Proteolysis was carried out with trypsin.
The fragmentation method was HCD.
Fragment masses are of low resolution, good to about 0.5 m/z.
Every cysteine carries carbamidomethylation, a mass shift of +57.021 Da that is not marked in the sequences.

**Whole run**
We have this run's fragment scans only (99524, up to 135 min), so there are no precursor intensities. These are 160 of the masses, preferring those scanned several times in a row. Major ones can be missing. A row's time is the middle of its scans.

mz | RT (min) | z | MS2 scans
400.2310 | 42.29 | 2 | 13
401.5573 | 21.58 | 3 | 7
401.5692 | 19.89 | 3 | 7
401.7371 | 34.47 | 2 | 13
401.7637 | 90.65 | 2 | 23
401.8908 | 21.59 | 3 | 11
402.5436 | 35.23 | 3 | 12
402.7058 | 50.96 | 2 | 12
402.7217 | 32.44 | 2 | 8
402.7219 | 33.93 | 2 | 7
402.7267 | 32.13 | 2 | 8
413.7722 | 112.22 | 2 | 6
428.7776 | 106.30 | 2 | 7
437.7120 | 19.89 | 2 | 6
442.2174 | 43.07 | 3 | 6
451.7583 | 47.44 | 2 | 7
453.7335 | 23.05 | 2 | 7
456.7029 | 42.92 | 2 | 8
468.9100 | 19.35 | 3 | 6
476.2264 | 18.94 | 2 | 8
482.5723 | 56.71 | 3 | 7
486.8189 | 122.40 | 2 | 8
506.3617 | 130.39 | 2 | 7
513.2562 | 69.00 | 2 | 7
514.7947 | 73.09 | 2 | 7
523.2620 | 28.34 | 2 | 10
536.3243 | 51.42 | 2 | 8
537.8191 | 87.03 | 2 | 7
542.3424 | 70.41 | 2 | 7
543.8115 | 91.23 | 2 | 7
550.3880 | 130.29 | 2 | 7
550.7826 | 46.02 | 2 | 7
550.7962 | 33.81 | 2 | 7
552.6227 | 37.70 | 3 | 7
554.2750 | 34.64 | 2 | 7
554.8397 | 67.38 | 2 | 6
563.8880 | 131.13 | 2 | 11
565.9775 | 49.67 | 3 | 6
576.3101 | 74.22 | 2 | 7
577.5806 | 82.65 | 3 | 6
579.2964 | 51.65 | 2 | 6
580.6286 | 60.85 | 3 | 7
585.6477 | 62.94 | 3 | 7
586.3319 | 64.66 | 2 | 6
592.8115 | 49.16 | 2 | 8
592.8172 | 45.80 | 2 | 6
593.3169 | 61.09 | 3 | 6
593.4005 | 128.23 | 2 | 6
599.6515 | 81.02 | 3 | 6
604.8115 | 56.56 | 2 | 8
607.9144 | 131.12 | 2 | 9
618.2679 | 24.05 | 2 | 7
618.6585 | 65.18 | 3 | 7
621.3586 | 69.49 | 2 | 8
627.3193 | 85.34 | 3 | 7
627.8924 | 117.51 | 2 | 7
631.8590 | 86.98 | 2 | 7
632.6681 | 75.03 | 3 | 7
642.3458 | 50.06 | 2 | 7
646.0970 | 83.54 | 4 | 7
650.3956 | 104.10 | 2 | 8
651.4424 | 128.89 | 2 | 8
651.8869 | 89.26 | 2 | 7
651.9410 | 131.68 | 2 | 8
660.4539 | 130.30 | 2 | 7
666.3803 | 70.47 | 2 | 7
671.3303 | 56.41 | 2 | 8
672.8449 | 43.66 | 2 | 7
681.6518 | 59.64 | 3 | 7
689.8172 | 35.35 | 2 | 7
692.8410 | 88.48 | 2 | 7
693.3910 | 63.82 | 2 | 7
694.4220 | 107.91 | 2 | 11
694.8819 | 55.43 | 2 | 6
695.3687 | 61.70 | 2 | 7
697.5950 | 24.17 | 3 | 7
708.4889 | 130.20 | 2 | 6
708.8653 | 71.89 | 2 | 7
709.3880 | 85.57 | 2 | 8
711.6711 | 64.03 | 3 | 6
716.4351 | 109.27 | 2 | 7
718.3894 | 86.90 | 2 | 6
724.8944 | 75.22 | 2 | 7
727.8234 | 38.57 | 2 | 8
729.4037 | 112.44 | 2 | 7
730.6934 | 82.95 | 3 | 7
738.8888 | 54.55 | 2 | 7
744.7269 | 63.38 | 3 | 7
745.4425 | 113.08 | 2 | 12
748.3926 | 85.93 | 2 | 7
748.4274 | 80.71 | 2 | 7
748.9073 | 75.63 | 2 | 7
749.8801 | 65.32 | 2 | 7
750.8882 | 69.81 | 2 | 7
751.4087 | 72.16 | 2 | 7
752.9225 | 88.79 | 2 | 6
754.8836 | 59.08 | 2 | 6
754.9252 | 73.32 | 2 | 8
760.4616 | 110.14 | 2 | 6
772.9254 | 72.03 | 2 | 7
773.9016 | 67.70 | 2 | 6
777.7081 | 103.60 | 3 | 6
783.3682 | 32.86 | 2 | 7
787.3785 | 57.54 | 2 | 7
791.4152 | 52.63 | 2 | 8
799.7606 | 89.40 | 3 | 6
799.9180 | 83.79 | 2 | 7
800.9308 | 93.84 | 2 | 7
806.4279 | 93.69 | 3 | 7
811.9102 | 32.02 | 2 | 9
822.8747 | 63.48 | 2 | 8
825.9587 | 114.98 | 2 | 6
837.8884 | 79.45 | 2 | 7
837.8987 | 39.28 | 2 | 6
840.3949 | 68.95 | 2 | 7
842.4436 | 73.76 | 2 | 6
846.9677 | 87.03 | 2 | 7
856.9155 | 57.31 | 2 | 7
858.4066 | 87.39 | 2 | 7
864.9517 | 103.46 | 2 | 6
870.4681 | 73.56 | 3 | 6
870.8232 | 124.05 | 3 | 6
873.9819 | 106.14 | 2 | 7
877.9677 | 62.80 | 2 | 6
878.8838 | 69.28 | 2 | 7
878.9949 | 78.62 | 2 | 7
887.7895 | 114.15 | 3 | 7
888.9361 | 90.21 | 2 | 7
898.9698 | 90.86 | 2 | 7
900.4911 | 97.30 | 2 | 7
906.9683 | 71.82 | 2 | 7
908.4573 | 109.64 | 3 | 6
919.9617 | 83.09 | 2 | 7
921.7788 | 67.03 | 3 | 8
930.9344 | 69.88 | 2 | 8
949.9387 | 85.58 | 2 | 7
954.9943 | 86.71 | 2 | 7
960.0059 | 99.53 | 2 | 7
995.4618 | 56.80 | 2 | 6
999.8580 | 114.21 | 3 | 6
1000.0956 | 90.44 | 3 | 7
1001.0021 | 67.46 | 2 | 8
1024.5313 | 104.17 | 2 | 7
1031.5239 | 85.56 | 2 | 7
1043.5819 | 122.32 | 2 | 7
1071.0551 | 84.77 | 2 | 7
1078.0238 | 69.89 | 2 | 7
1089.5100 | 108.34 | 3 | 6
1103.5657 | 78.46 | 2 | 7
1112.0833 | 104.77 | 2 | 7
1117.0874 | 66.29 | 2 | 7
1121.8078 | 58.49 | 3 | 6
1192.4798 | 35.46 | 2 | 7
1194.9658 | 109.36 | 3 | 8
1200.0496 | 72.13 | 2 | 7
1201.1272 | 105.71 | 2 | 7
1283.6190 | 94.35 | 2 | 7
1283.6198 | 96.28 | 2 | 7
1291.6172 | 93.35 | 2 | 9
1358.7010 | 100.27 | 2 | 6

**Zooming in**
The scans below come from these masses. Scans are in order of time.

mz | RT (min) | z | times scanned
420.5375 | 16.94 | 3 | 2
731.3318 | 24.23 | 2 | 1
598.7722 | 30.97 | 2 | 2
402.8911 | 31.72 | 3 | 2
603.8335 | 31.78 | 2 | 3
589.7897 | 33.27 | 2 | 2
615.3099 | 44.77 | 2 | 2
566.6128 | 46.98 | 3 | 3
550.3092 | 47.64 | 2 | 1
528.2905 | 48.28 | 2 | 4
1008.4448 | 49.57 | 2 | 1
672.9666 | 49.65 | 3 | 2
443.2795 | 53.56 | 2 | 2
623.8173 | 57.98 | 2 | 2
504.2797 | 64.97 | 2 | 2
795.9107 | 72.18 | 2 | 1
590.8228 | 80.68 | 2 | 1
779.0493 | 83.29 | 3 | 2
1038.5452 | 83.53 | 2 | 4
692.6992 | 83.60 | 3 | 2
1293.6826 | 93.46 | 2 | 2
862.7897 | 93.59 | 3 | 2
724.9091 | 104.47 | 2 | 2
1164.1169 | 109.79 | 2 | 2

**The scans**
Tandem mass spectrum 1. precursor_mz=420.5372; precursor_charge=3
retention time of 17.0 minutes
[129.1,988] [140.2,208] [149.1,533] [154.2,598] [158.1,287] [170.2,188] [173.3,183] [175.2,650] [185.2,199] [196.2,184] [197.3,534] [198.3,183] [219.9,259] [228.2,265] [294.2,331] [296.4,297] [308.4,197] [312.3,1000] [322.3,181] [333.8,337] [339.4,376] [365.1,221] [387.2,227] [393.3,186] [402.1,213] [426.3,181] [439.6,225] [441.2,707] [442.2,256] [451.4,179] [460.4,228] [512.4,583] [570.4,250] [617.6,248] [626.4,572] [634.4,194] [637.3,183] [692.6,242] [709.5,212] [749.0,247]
Call: KLNMM[Oxidation]NAEHR (80%); else KLNM[Oxidation]MNAEHR (15%)
Localization is not certain.
What each peak is (best match): y(2) 312.3 | y(3) 441.2 | y(1) 175.2 | y(4) 512.4 | y(5) 626.4 | y(2)-H2O 294.2 | y(1)-NH3 158.1 | y(3) 13C 442.2 | y(6)^2 387.2 | b(5) 634.4

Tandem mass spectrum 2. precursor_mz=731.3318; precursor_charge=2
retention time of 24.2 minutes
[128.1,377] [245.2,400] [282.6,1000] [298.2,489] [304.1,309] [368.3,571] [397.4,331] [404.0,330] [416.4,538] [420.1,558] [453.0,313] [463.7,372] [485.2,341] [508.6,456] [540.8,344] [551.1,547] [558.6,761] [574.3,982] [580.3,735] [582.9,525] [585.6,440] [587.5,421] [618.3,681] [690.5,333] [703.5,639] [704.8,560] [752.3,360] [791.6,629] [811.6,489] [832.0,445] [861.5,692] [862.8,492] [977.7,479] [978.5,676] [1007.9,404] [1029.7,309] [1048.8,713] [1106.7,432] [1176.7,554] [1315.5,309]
Call: EGVQADATATNN[Deamidated]GGR (70%)
What each peak is: y(11) 1048.8 | y(8) 791.6 | y(12) 1176.7 | y(9) 862.8 | y(10) 977.7 | b(5) 485.2 | y(7) 690.5 | b(4)-NH3 397.4

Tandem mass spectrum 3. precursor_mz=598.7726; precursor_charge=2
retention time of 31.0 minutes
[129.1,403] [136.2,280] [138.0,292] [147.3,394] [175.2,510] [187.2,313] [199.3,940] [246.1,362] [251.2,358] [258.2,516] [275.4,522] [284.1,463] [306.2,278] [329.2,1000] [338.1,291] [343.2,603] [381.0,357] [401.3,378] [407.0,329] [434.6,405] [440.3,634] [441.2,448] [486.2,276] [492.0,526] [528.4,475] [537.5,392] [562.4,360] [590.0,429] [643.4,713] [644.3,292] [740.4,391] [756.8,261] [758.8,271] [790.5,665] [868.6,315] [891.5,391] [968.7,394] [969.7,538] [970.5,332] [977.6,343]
Call: TGM[Oxidation]TFDAQPGR (99%)
What each peak is: y(3) 329.2 | y(6) 643.4 | y(7) 790.5 | y(1) 175.2 | y(5) 528.4 | p-H2O^2 590.0 | b(7) 740.4 | y(8) 891.5 | y(6) 13C 644.3 | b(3) 306.2

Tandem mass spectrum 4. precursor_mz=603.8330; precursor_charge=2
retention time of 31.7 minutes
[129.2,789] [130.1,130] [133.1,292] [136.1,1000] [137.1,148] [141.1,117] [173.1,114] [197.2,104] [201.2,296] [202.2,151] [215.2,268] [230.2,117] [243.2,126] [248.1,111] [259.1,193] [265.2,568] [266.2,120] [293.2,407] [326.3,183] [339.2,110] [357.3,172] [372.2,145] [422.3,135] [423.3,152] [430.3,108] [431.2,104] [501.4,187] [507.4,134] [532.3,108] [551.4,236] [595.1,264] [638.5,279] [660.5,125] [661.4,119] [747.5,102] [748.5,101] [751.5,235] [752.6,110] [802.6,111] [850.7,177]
Call: EVQVLHATGPR (99%)
What each peak is: a(2) 201.2 | y(6) 638.5 | p-H2O^2 595.1 | b(5)-H2O 551.4 | y(7) 751.5 | y(5) 501.4 | y(8) 850.7 | b(3) 357.3 | b(3)-H2O 339.2 | y(7) 13C 752.6 | y(4) 430.3

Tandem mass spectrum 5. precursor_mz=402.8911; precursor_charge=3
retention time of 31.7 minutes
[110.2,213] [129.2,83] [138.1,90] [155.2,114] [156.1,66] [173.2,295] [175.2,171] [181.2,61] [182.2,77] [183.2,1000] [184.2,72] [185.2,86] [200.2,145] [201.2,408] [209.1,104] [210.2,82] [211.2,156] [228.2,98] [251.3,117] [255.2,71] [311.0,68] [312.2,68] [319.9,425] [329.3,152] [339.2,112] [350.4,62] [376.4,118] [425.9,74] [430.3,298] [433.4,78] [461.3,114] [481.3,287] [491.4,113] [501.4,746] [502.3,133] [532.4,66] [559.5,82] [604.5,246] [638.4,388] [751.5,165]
The same neutral mass as scan 4, in a different charge state and at about the same time. Recurring here: that scan's y(4), y(5), y(6) and y(7).
Call: EVQVLHATGPR (99%)
What each peak is: y(5) 501.4 | y(6)^2 319.9 | a(2) 201.2 | y(6) 638.4 | y(4) 430.3 | immonium H 110.2 | y(1) 175.2 | y(7) 751.5 | b(2)-H2O 211.2 | y(3) 329.3 | y(5) 13C 502.3 | y(7)^2 376.4 | y(5)^2 or y(7)^3 251.3 | b(3)-H2O 339.2 | y(8)^2 425.9 | y(2)-NH3 255.2 | y(3)-NH3 312.2

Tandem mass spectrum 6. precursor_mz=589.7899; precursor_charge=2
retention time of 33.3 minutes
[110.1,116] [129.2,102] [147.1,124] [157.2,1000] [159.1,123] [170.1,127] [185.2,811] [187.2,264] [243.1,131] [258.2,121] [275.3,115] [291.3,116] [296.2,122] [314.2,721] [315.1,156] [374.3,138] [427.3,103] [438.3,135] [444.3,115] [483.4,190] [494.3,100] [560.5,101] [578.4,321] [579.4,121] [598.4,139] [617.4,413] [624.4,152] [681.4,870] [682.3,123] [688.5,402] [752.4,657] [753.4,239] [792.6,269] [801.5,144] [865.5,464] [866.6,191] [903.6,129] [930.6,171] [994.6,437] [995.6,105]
Call: AIELAGGEM[Oxidation]GSK (99%)
What each peak is: a(2) 157.2 | y(7) 681.4 | b(2) 185.2 | b(3) 314.2 | y(8) 752.4 | y(9) 865.5 | y(10) 994.6 | y(8) 13C 753.4 | y(9) 13C 866.6 | y(6) 624.4 | y(4) 438.3 | y(1) 147.1 | y(7) 13C 682.3 | b(3)-H2O 296.2 | y(3) 291.3 | y(10) 13C 995.6 | b(4) 427.3 | y(1)-H2O 129.2

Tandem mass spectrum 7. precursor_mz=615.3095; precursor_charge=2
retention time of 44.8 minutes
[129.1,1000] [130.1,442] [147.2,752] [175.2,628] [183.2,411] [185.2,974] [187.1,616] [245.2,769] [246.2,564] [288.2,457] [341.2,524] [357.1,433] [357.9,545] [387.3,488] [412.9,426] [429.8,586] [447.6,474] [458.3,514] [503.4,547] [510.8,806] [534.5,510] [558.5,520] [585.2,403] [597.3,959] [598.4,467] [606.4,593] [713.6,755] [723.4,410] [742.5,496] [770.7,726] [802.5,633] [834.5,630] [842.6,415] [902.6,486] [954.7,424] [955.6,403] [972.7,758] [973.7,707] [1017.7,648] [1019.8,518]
Call: GAEDSGPINTLR (99%)
What each peak is: b(2) 129.1 | y(9) 972.7 | y(6) 713.6 | y(7) 770.7 | y(1) 175.2 | p-H2O^2 606.4 | y(4) 503.4 | y(2) 288.2

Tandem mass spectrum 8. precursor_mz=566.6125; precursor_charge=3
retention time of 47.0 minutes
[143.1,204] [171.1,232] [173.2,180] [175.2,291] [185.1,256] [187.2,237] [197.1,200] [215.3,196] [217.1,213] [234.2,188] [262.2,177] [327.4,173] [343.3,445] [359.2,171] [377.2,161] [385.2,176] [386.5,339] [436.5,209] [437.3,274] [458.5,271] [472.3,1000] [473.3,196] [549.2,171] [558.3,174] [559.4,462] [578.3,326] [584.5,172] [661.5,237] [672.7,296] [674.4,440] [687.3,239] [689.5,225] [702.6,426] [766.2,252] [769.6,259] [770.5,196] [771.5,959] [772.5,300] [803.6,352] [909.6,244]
Call: AAQGHLTFTPDTDAPR (99%)
What each peak is: y(7) 771.5 | y(5) 559.4 | y(3) 343.3 | y(6) 674.4 | y(7)^2 386.5 | b(6) 578.3 | y(7) 13C 772.5 | y(1) 175.2 | y(14)-H2O^2 769.6 | b(2) 143.1

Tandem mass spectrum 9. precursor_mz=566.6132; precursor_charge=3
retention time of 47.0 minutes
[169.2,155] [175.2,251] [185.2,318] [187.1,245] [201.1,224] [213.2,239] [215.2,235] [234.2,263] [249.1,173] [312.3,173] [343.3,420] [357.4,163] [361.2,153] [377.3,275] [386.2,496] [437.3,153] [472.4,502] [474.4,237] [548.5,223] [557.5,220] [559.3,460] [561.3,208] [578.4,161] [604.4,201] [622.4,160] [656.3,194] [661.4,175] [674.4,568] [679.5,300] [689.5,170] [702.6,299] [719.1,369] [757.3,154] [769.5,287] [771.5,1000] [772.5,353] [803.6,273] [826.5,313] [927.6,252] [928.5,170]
Same precursor as scan 8 and at about the same time. The peaks in common include that scan's b(6), y(1), y(3), y(5), y(6), y(7) and y(7)^2.
Call: AAQGHLTFTPDTDAPR (99%)
What each peak is: y(7) 771.5 | y(6) 674.4 | y(7)^2 386.2 | y(5) 559.3 | y(3) 343.3 | y(7) 13C 772.5 | b(8) 826.5 | b(7) 679.5 | y(14)-H2O^2 769.5 | b(9) 927.6 | y(1) 175.2 | b(7)-H2O 661.4 | b(9) 13C 928.5 | b(6) 578.4

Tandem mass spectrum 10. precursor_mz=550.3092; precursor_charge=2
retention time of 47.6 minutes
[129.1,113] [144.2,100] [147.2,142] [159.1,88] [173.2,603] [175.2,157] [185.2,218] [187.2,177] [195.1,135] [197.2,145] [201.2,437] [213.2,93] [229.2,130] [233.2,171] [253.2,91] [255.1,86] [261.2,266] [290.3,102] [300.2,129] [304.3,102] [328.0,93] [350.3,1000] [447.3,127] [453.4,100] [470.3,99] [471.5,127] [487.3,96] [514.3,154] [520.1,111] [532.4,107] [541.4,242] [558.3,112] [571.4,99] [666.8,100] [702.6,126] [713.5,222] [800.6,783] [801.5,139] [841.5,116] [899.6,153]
Call: SLVSGDAPVVR (99%)
What each peak is: y(8) 800.6 | a(2) 173.2 | b(2) 201.2 | y(7) 713.5 | y(1) 175.2 | y(9) 899.6 | y(8) 13C 801.5 | b(3) 300.2 | y(4)-NH3 453.4 | y(4) 470.3

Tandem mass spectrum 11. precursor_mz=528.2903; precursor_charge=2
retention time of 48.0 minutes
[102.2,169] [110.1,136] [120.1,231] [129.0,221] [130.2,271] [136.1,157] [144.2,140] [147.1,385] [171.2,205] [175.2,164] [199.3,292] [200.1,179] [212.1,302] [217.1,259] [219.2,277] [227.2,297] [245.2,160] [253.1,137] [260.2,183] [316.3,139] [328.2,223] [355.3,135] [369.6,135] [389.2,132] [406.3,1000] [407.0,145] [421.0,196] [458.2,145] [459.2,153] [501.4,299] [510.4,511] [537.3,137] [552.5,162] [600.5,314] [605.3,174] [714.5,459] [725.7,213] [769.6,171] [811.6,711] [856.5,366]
Call: EDPNVQLIK (99%)
What each peak is: y(7)^2 406.3 | y(7) 811.6 | y(6) 714.5 | y(1) 147.1 | y(5) 600.5 | y(4) 501.4 | b(2)-H2O 227.2 | y(1)-NH3 130.2 | a(2) 217.1 | y(2) 260.2 | a(1) 102.2 | b(2) 245.2 | b(5)-H2O 537.3 | y(3)-H2O 355.3

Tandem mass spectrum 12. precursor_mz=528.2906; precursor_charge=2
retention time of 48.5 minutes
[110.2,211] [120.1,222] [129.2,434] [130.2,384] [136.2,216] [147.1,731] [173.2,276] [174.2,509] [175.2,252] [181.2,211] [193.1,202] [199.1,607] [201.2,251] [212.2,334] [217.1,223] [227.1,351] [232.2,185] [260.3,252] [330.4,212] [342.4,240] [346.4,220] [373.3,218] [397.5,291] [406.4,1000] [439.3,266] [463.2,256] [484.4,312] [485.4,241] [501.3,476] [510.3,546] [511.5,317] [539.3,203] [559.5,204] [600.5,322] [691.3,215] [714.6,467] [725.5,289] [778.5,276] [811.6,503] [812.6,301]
Same precursor as scan 11. Recurring here: scan 11's y(1), y(2), y(4), y(5), y(6), y(7) and y(7)^2.
Call: EDPNVQLIK (99%)
What each peak is: y(7)^2 406.4 | y(1) 147.1 | y(7) 811.6 | y(4) 501.3 | y(6) 714.6 | y(1)-H2O 129.2 | b(2)-H2O 227.1 | y(5) 600.5 | y(7) 13C 812.6 | b(7)-H2O 778.5 | b(4)-NH3 439.3 | y(2) 260.3 | b(3) 342.4 | a(2) 217.1 | y(3) 373.3

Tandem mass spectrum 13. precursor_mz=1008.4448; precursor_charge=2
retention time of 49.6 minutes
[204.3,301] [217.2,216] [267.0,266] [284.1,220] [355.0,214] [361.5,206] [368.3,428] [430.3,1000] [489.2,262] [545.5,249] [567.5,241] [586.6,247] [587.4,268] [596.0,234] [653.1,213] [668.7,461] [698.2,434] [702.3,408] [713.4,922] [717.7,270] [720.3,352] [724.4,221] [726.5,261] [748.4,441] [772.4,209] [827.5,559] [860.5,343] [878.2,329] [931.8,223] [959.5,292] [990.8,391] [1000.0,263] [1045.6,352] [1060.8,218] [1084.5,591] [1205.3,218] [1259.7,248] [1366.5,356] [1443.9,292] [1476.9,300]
Call: GTHEDGETVTEFPADPEGK (90%)
What each peak is: y(4) 430.3 | y(7) 713.4 | b(8) 827.5 | y(8) 860.5 | y(2) 204.3 | y(14) 1476.9 | b(7) 726.5 | y(5) 545.5 | y(11)-H2O^2 586.6

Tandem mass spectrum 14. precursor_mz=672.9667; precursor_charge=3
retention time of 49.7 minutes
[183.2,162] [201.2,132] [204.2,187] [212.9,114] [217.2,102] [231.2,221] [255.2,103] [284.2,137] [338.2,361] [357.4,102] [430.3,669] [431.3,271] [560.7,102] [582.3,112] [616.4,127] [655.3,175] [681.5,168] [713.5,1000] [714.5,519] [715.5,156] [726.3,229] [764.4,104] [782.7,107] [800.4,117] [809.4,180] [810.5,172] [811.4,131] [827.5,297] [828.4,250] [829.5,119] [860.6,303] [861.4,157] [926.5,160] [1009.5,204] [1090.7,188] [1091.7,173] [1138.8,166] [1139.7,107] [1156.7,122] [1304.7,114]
Call: GTHEDGETVTEFPADPEGK selected as M+1 (99%)
What each peak is: y(7) 713.5 | y(4) 430.3 | y(7) 13C 714.5 | y(8) 860.6 | b(8) 827.5 | y(4) 13C 431.3 | b(7) 726.3 | b(10)-H2O 1009.5 | y(10) 1090.7 | y(2) 204.2 | b(8)-H2O 809.4 | b(9) 926.5 | y(8) 13C 861.4 | y(6) 616.4 | b(11) 1156.7 | y(7)^2 357.4

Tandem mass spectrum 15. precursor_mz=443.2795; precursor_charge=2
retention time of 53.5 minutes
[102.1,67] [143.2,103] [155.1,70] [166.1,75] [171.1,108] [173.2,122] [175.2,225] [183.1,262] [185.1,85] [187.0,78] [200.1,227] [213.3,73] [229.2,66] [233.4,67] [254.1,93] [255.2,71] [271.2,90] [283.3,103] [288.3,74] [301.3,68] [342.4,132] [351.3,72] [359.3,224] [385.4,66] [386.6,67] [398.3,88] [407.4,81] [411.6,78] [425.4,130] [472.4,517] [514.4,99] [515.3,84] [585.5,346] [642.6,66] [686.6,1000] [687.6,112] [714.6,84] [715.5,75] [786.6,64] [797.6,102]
Call: AQTLLAIR (99%)
What each peak is: y(6) 686.6 | y(4) 472.4 | y(5) 585.5 | b(2)-NH3 183.1 | b(2) 200.1 | y(1) 175.2 | y(3) 359.3 | y(6) 13C 687.6 | b(3)-H2O 283.3 | y(7)-NH3 797.6 | y(2)-NH3 271.2 | y(2) 288.3 | b(3) 301.3

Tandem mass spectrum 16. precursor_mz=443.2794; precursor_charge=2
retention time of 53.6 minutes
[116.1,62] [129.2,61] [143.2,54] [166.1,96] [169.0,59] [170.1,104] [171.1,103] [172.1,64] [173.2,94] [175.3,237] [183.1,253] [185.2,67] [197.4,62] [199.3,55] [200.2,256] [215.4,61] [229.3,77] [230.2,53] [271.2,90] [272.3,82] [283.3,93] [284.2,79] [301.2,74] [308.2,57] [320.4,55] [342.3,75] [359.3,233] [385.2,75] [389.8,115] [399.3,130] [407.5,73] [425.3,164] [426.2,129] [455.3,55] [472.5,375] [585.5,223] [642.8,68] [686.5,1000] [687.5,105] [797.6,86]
The same precursor as scan 15 and at about the same time. Shared peaks include that scan's b(2), b(3), y(1), y(3), y(4), y(5) and y(6).
Call: AQTLLAIR (99%)
What each peak is: y(6) 686.5 | y(4) 472.5 | b(2) 200.2 | b(2)-NH3 183.1 | y(1) 175.3 | y(3) 359.3 | y(5) 585.5 | y(6) 13C 687.5 | b(3)-H2O 283.3 | y(2)-NH3 271.2 | y(7)-NH3 797.6 | y(3)-NH3 342.3 | b(3) 301.2 | y(4)-NH3 455.3

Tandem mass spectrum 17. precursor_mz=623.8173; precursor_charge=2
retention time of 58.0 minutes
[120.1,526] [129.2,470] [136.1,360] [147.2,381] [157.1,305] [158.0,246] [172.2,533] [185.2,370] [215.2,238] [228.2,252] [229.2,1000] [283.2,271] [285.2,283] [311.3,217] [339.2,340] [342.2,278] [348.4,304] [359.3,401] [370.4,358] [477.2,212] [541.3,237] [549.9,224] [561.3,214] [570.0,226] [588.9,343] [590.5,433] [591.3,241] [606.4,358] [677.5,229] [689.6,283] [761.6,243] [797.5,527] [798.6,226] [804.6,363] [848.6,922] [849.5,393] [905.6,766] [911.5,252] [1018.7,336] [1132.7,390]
Call: NGGLTDVIESGGK (99%)
What each peak is: b(3) 229.2 | y(9) 905.6 | b(2) 172.2 | y(1)-H2O 129.2 | y(6) 590.5 | y(12) 1132.7 | y(1) 147.2 | y(8) 804.6 | y(10) 1018.7 | y(4) 348.4 | y(7) 689.6 | b(4) 342.2 | b(6)-NH3 541.3 | y(5) 477.2

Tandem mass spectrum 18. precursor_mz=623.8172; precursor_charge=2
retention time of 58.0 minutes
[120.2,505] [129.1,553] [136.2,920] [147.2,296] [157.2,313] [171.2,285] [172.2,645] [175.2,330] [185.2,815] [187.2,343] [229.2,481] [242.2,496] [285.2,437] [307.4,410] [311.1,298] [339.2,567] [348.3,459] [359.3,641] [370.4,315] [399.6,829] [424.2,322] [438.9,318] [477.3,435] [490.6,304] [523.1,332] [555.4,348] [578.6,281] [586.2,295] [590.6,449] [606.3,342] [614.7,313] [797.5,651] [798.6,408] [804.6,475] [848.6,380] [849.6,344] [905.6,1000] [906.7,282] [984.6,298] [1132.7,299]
The same precursor as scan 17 and at about the same time. The peaks in common include that scan's b(3), y(1), y(4), y(5), y(6), y(8), y(9) and y(12).
Call: NGGLTDVIESGGK (99%)
What each peak is: y(9) 905.6 | b(2) 172.2 | y(1)-H2O 129.1 | b(3) 229.2 | y(8) 804.6 | y(4) 348.3 | y(6) 590.6 | y(5) 477.3 | p-H2O^2 614.7 | y(12) 1132.7 | y(1) 147.2 | y(9) 13C 906.7

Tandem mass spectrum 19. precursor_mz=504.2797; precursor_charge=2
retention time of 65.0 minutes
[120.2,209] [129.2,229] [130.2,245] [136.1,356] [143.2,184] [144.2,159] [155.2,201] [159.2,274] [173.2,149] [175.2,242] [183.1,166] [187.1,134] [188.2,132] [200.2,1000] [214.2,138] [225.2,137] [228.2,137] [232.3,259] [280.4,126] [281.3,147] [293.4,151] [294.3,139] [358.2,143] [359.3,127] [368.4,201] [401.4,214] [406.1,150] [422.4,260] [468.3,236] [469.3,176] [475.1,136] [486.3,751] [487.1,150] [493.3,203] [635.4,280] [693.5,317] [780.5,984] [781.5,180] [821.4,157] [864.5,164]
Call: NLSSIAAGFK (99%)
What each peak is: a(2) 200.2 | y(8) 780.5 | y(7) 693.5 | y(4) 422.4 | y(1)-NH3 130.2 | y(1)-H2O 129.2 | immonium F 120.2 | y(5) 493.3 | y(8) 13C 781.5 | b(2) 228.2

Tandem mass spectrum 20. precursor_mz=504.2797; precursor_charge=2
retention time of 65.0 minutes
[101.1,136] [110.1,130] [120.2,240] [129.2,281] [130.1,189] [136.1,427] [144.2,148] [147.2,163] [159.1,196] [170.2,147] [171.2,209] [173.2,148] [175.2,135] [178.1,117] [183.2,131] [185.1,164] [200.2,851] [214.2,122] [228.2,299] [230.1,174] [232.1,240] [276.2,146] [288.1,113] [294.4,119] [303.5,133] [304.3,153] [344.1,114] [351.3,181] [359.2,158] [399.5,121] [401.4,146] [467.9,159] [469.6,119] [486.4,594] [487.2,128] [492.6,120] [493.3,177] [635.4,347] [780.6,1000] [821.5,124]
The same precursor as scan 19 and at about the same time. Recurring here: that scan's b(2), y(5) and y(8).
Call: NLSSIAAGFK (99%)
What each peak is: y(8) 780.6 | a(2) 200.2 | b(2) 228.2 | y(1)-H2O 129.2 | immonium F 120.2 | y(3) 351.3 | y(5) 493.3 | y(1) 147.2 | y(2)-H2O 276.2

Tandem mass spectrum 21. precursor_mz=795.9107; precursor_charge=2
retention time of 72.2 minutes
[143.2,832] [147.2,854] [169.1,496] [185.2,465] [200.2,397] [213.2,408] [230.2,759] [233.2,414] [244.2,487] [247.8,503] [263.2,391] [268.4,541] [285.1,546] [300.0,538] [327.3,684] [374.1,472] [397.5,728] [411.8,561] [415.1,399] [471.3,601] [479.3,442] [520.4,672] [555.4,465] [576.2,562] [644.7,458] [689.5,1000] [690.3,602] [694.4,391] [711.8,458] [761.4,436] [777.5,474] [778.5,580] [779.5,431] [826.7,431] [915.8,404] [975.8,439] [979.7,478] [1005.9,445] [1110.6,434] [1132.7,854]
Call: VLPGLMGGSADLSGSTK selected as M+1 (50%)
What each peak is: y(1) 147.2 | y(8) 778.5 | y(11) 979.7 | a(2) 185.2 | y(5) 479.3 | y(12) 1110.6 | b(2) 213.2

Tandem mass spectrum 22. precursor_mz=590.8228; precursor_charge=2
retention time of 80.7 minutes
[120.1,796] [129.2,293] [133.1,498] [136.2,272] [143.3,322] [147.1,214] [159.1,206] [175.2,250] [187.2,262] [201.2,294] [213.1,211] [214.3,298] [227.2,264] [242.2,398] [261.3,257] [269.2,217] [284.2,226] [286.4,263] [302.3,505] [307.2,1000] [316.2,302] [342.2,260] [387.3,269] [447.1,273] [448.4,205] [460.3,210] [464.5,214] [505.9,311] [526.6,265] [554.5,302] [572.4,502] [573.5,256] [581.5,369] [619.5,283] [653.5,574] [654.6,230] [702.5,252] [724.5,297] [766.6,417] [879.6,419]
Call: VSDLLFIM[Oxidation]AR (99%)
What each peak is: immonium F 120.1 | y(5) 653.5 | b(3) 302.3 | y(7) 879.6 | y(6) 766.6 | a(4) 387.3 | b(2) 187.2 | y(1) 175.2 | y(5) 13C 654.6 | b(3)-H2O 284.2 | a(2) 159.1

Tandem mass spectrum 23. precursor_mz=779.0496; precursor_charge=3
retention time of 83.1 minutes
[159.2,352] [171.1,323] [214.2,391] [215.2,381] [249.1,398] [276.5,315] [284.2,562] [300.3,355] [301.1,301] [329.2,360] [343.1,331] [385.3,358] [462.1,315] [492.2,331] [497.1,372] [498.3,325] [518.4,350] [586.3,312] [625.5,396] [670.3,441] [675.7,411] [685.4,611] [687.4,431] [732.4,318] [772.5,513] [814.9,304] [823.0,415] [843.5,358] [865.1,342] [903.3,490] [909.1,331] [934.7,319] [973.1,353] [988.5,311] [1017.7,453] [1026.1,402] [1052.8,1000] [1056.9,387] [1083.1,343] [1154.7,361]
Call: VPCGDGVGEPWQGAAVEHVLTR selected as M+1 (90%)
What each peak is: y(10) 1052.8 | b(7) 685.4 | b(13)^2 670.3 | y(5) 625.5 | b(11) 1154.7 | a(3) 329.2 | immonium W 159.2 | y(13)^2 or b(15)-H2O^2 732.4 | b(6) 586.3

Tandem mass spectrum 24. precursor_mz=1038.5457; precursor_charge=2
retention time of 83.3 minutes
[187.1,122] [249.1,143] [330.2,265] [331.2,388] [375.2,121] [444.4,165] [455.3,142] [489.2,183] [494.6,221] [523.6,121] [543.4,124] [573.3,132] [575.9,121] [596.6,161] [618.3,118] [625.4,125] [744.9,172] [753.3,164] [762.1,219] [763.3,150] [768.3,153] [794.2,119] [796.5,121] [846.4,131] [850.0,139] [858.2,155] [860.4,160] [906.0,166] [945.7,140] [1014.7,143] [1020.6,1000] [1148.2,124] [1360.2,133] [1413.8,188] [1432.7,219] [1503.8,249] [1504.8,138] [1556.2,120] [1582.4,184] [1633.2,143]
Call: TNDITGDGTTTATVLGQAIVK (60%)
What each peak is: b(3) 331.2 | b(4) 444.4 | y(17) 1633.2 | y(14) 1360.2

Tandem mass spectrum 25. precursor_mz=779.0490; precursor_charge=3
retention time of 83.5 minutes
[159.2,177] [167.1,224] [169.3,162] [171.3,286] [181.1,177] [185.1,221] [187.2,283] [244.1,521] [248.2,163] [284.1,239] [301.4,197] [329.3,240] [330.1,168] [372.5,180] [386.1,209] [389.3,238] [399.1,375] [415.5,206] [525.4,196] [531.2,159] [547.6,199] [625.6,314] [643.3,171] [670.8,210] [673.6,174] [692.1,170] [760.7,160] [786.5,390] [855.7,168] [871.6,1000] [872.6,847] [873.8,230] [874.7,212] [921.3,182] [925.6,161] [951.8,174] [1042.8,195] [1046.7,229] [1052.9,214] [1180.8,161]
Call: VPCGDGVGEPWQGAAVEHVLTR selected as M+1 (50%)
What each peak is: b(9) 871.6 | y(5) 625.6 | a(3) 329.3 | y(3) 389.3 | y(10) 1052.9 | b(13)^2 670.8 | y(3)-NH3 372.5 | immonium W 159.2 | b(17)^2 855.7 | a(2) 169.3 | y(11) 1180.8

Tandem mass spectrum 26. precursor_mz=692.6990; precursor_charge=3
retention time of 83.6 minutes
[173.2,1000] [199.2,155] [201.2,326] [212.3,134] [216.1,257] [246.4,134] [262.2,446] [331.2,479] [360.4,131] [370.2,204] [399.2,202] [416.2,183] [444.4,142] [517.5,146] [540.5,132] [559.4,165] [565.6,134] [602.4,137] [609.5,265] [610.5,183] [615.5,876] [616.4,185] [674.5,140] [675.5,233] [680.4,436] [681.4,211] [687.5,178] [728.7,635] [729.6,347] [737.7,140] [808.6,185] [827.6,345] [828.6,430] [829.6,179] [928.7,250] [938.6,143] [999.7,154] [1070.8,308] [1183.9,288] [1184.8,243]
Call: TNDITGDGTTTATVLGQAIVK (99%)
What each peak is: y(6) 615.5 | y(7) 728.7 | b(3) 331.2 | y(14)^2 680.4 | y(7) 13C 729.6 | y(8) 827.6 | b(2) 216.1 | y(9) 928.7 | y(6) 13C 616.4 | a(4) 416.2 | b(2)-NH3 199.2 | y(10) 999.7 | b(4) 444.4 | b(6) 602.4 | y(2) 246.4 | y(5)-H2O 540.5

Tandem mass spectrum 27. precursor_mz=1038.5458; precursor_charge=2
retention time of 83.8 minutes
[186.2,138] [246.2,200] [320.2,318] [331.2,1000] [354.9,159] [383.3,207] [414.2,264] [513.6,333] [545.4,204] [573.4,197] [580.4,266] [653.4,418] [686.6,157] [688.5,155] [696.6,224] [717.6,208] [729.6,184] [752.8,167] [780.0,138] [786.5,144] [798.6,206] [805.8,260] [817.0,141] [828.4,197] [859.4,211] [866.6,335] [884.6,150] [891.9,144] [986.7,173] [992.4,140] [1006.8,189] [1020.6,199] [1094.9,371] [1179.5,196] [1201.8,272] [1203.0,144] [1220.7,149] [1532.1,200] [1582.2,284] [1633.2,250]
Call: TNDITGDGTTTATVLGQAIVK (90%)
What each peak is: b(3) 331.2 | y(12) 1201.8 | y(17) 1633.2 | b(7) 717.6 | b(5) 545.4 | y(16) 1532.1 | y(2) 246.2 | y(17)^2 817.0

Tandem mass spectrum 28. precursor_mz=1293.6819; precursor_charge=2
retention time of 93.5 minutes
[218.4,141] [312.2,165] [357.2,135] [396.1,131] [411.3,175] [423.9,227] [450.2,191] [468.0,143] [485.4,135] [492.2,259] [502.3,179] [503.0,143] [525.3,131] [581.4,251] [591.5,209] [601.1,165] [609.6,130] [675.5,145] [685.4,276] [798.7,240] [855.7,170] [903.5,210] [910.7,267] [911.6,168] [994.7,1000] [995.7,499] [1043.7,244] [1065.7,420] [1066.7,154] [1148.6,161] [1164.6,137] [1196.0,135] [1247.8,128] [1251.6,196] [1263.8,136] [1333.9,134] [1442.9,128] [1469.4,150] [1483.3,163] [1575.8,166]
Call: LAGAQGANNIYFTTVAPPLDSVPAAK (60%)
What each peak is: y(10) 994.7 | y(10) 13C 995.7 | y(11) 1065.7 | b(10) 910.7 | b(10) 13C 911.6 | b(16)-NH3 1575.8 | y(11) 13C 1066.7 | y(2) 218.4 | y(12) 1164.6 | y(5) 485.4 | y(13)-H2O 1247.8

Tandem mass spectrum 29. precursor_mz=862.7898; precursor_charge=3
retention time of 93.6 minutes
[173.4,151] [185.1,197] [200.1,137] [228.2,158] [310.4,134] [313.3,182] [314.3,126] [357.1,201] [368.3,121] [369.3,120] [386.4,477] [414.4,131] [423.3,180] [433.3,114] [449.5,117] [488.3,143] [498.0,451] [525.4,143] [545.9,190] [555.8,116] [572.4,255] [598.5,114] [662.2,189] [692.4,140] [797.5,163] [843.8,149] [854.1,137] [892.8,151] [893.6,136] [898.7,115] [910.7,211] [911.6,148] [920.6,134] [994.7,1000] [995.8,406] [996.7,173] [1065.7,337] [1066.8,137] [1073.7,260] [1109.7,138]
Call: LAGAQGANNIYFTTVAPPLDSVPAAK (90%)
What each peak is: y(10) 994.7 | y(4) 386.4 | y(10)^2 498.0 | y(10) 13C 995.8 | y(11) 1065.7 | b(11) or y(21)^2 1073.7 | y(6) 572.4 | b(10) 910.7 | b(2) 185.1 | b(4) 313.3 | b(5)-H2O 423.3 | b(9) 797.5 | b(10) 13C 911.6 | y(11) 13C 1066.8 | y(4)-H2O 368.3 | y(9)^2 449.5

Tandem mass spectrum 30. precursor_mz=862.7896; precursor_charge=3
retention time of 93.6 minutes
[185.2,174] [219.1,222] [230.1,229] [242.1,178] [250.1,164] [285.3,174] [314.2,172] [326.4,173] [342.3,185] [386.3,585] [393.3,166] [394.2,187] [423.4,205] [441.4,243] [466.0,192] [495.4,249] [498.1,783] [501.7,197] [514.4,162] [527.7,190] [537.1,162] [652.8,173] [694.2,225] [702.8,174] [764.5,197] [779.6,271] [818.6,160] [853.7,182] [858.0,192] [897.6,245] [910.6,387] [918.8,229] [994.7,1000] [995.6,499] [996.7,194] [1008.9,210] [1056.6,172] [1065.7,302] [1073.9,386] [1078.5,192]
The same precursor as scan 29 and at about the same time. The peaks in common include scan 29's b(2), b(10), y(4), y(10), y(10)^2 and y(11).
Call: LAGAQGANNIYFTTVAPPLDSVPAAK (90%)
What each peak is: y(10) 994.7 | y(10)^2 498.1 | y(4) 386.3 | y(10) 13C 995.6 | b(10) 910.6 | y(21)^2 1073.9 | y(11) 1065.7 | y(9) 897.6 | b(5) 441.4 | b(5)-H2O 423.4 | b(8)^2 342.3 | b(3) 242.1 | b(2) 185.2 | a(4) or b(7)^2 285.3 | b(11)-NH3 1056.6

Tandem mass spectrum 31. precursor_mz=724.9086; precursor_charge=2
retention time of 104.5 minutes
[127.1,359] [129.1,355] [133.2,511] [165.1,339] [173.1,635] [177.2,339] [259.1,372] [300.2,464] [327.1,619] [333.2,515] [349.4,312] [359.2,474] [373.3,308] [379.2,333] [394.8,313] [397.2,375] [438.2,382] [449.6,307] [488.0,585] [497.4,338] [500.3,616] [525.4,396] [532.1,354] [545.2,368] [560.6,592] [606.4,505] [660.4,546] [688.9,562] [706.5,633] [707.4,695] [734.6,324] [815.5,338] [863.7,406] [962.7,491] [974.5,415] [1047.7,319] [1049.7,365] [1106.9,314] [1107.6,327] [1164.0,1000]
Call: TAIGGSLDSFLVLR (99%)
What each peak is: y(11) 1164.0 | b(2) 173.1 | y(4) 500.3 | y(8) 962.7 | y(9)^2 525.4 | y(9) 1049.7 | y(6) 734.6 | y(10) 1106.9

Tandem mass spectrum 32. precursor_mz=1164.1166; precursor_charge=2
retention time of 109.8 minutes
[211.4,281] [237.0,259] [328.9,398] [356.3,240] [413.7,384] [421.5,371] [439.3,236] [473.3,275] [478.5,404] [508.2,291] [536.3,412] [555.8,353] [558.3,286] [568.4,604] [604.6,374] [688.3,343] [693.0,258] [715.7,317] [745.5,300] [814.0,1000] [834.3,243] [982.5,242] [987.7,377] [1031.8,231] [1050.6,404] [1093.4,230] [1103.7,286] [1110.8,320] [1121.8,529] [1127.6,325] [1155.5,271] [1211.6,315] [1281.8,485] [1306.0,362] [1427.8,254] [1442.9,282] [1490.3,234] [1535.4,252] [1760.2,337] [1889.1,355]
Call: VEPLEPGAGFIFENAVVGGTVPK (60%)
What each peak is: b(5) 568.4 | b(4)-H2O 421.5 | y(19) 1889.1 | y(18) 1760.2 | b(11) 1110.8 | y(6) 558.3 | b(2)-H2O 211.4 | p-H2O^2 1155.5 | b(4) 439.3

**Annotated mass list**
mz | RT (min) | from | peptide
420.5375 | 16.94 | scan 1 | KLNMM[Oxidation]NAEHR (site uncertain)
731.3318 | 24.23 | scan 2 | EGVQADATATNN[Deamidated]GGR (uncertain)
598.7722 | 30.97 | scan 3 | TGM[Oxidation]TFDAQPGR
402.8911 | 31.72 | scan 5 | EVQVLHATGPR
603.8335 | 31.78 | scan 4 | EVQVLHATGPR
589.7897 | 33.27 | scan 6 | AIELAGGEM[Oxidation]GSK
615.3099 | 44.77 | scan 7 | GAEDSGPINTLR
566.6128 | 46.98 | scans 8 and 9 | AAQGHLTFTPDTDAPR
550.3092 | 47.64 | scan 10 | SLVSGDAPVVR
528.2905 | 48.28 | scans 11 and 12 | EDPNVQLIK
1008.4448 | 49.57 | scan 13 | GTHEDGETVTEFPADPEGK
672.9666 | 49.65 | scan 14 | GTHEDGETVTEFPADPEGK selected as M+1
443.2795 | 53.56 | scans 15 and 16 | AQTLLAIR
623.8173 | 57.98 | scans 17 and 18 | NGGLTDVIESGGK
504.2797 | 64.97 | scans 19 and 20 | NLSSIAAGFK
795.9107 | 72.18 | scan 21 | VLPGLMGGSADLSGSTK selected as M+1 (only a guess)
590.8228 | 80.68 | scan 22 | VSDLLFIM[Oxidation]AR
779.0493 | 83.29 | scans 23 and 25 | VPCGDGVGEPWQGAAVEHVLTR selected as M+1
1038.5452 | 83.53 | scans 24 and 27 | TNDITGDGTTTATVLGQAIVK
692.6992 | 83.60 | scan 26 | TNDITGDGTTTATVLGQAIVK
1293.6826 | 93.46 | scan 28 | LAGAQGANNIYFTTVAPPLDSVPAAK (uncertain)
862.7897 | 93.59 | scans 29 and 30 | LAGAQGANNIYFTTVAPPLDSVPAAK
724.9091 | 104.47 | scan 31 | TAIGGSLDSFLVLR
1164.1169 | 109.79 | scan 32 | VEPLEPGAGFIFENAVVGGTVPK (uncertain)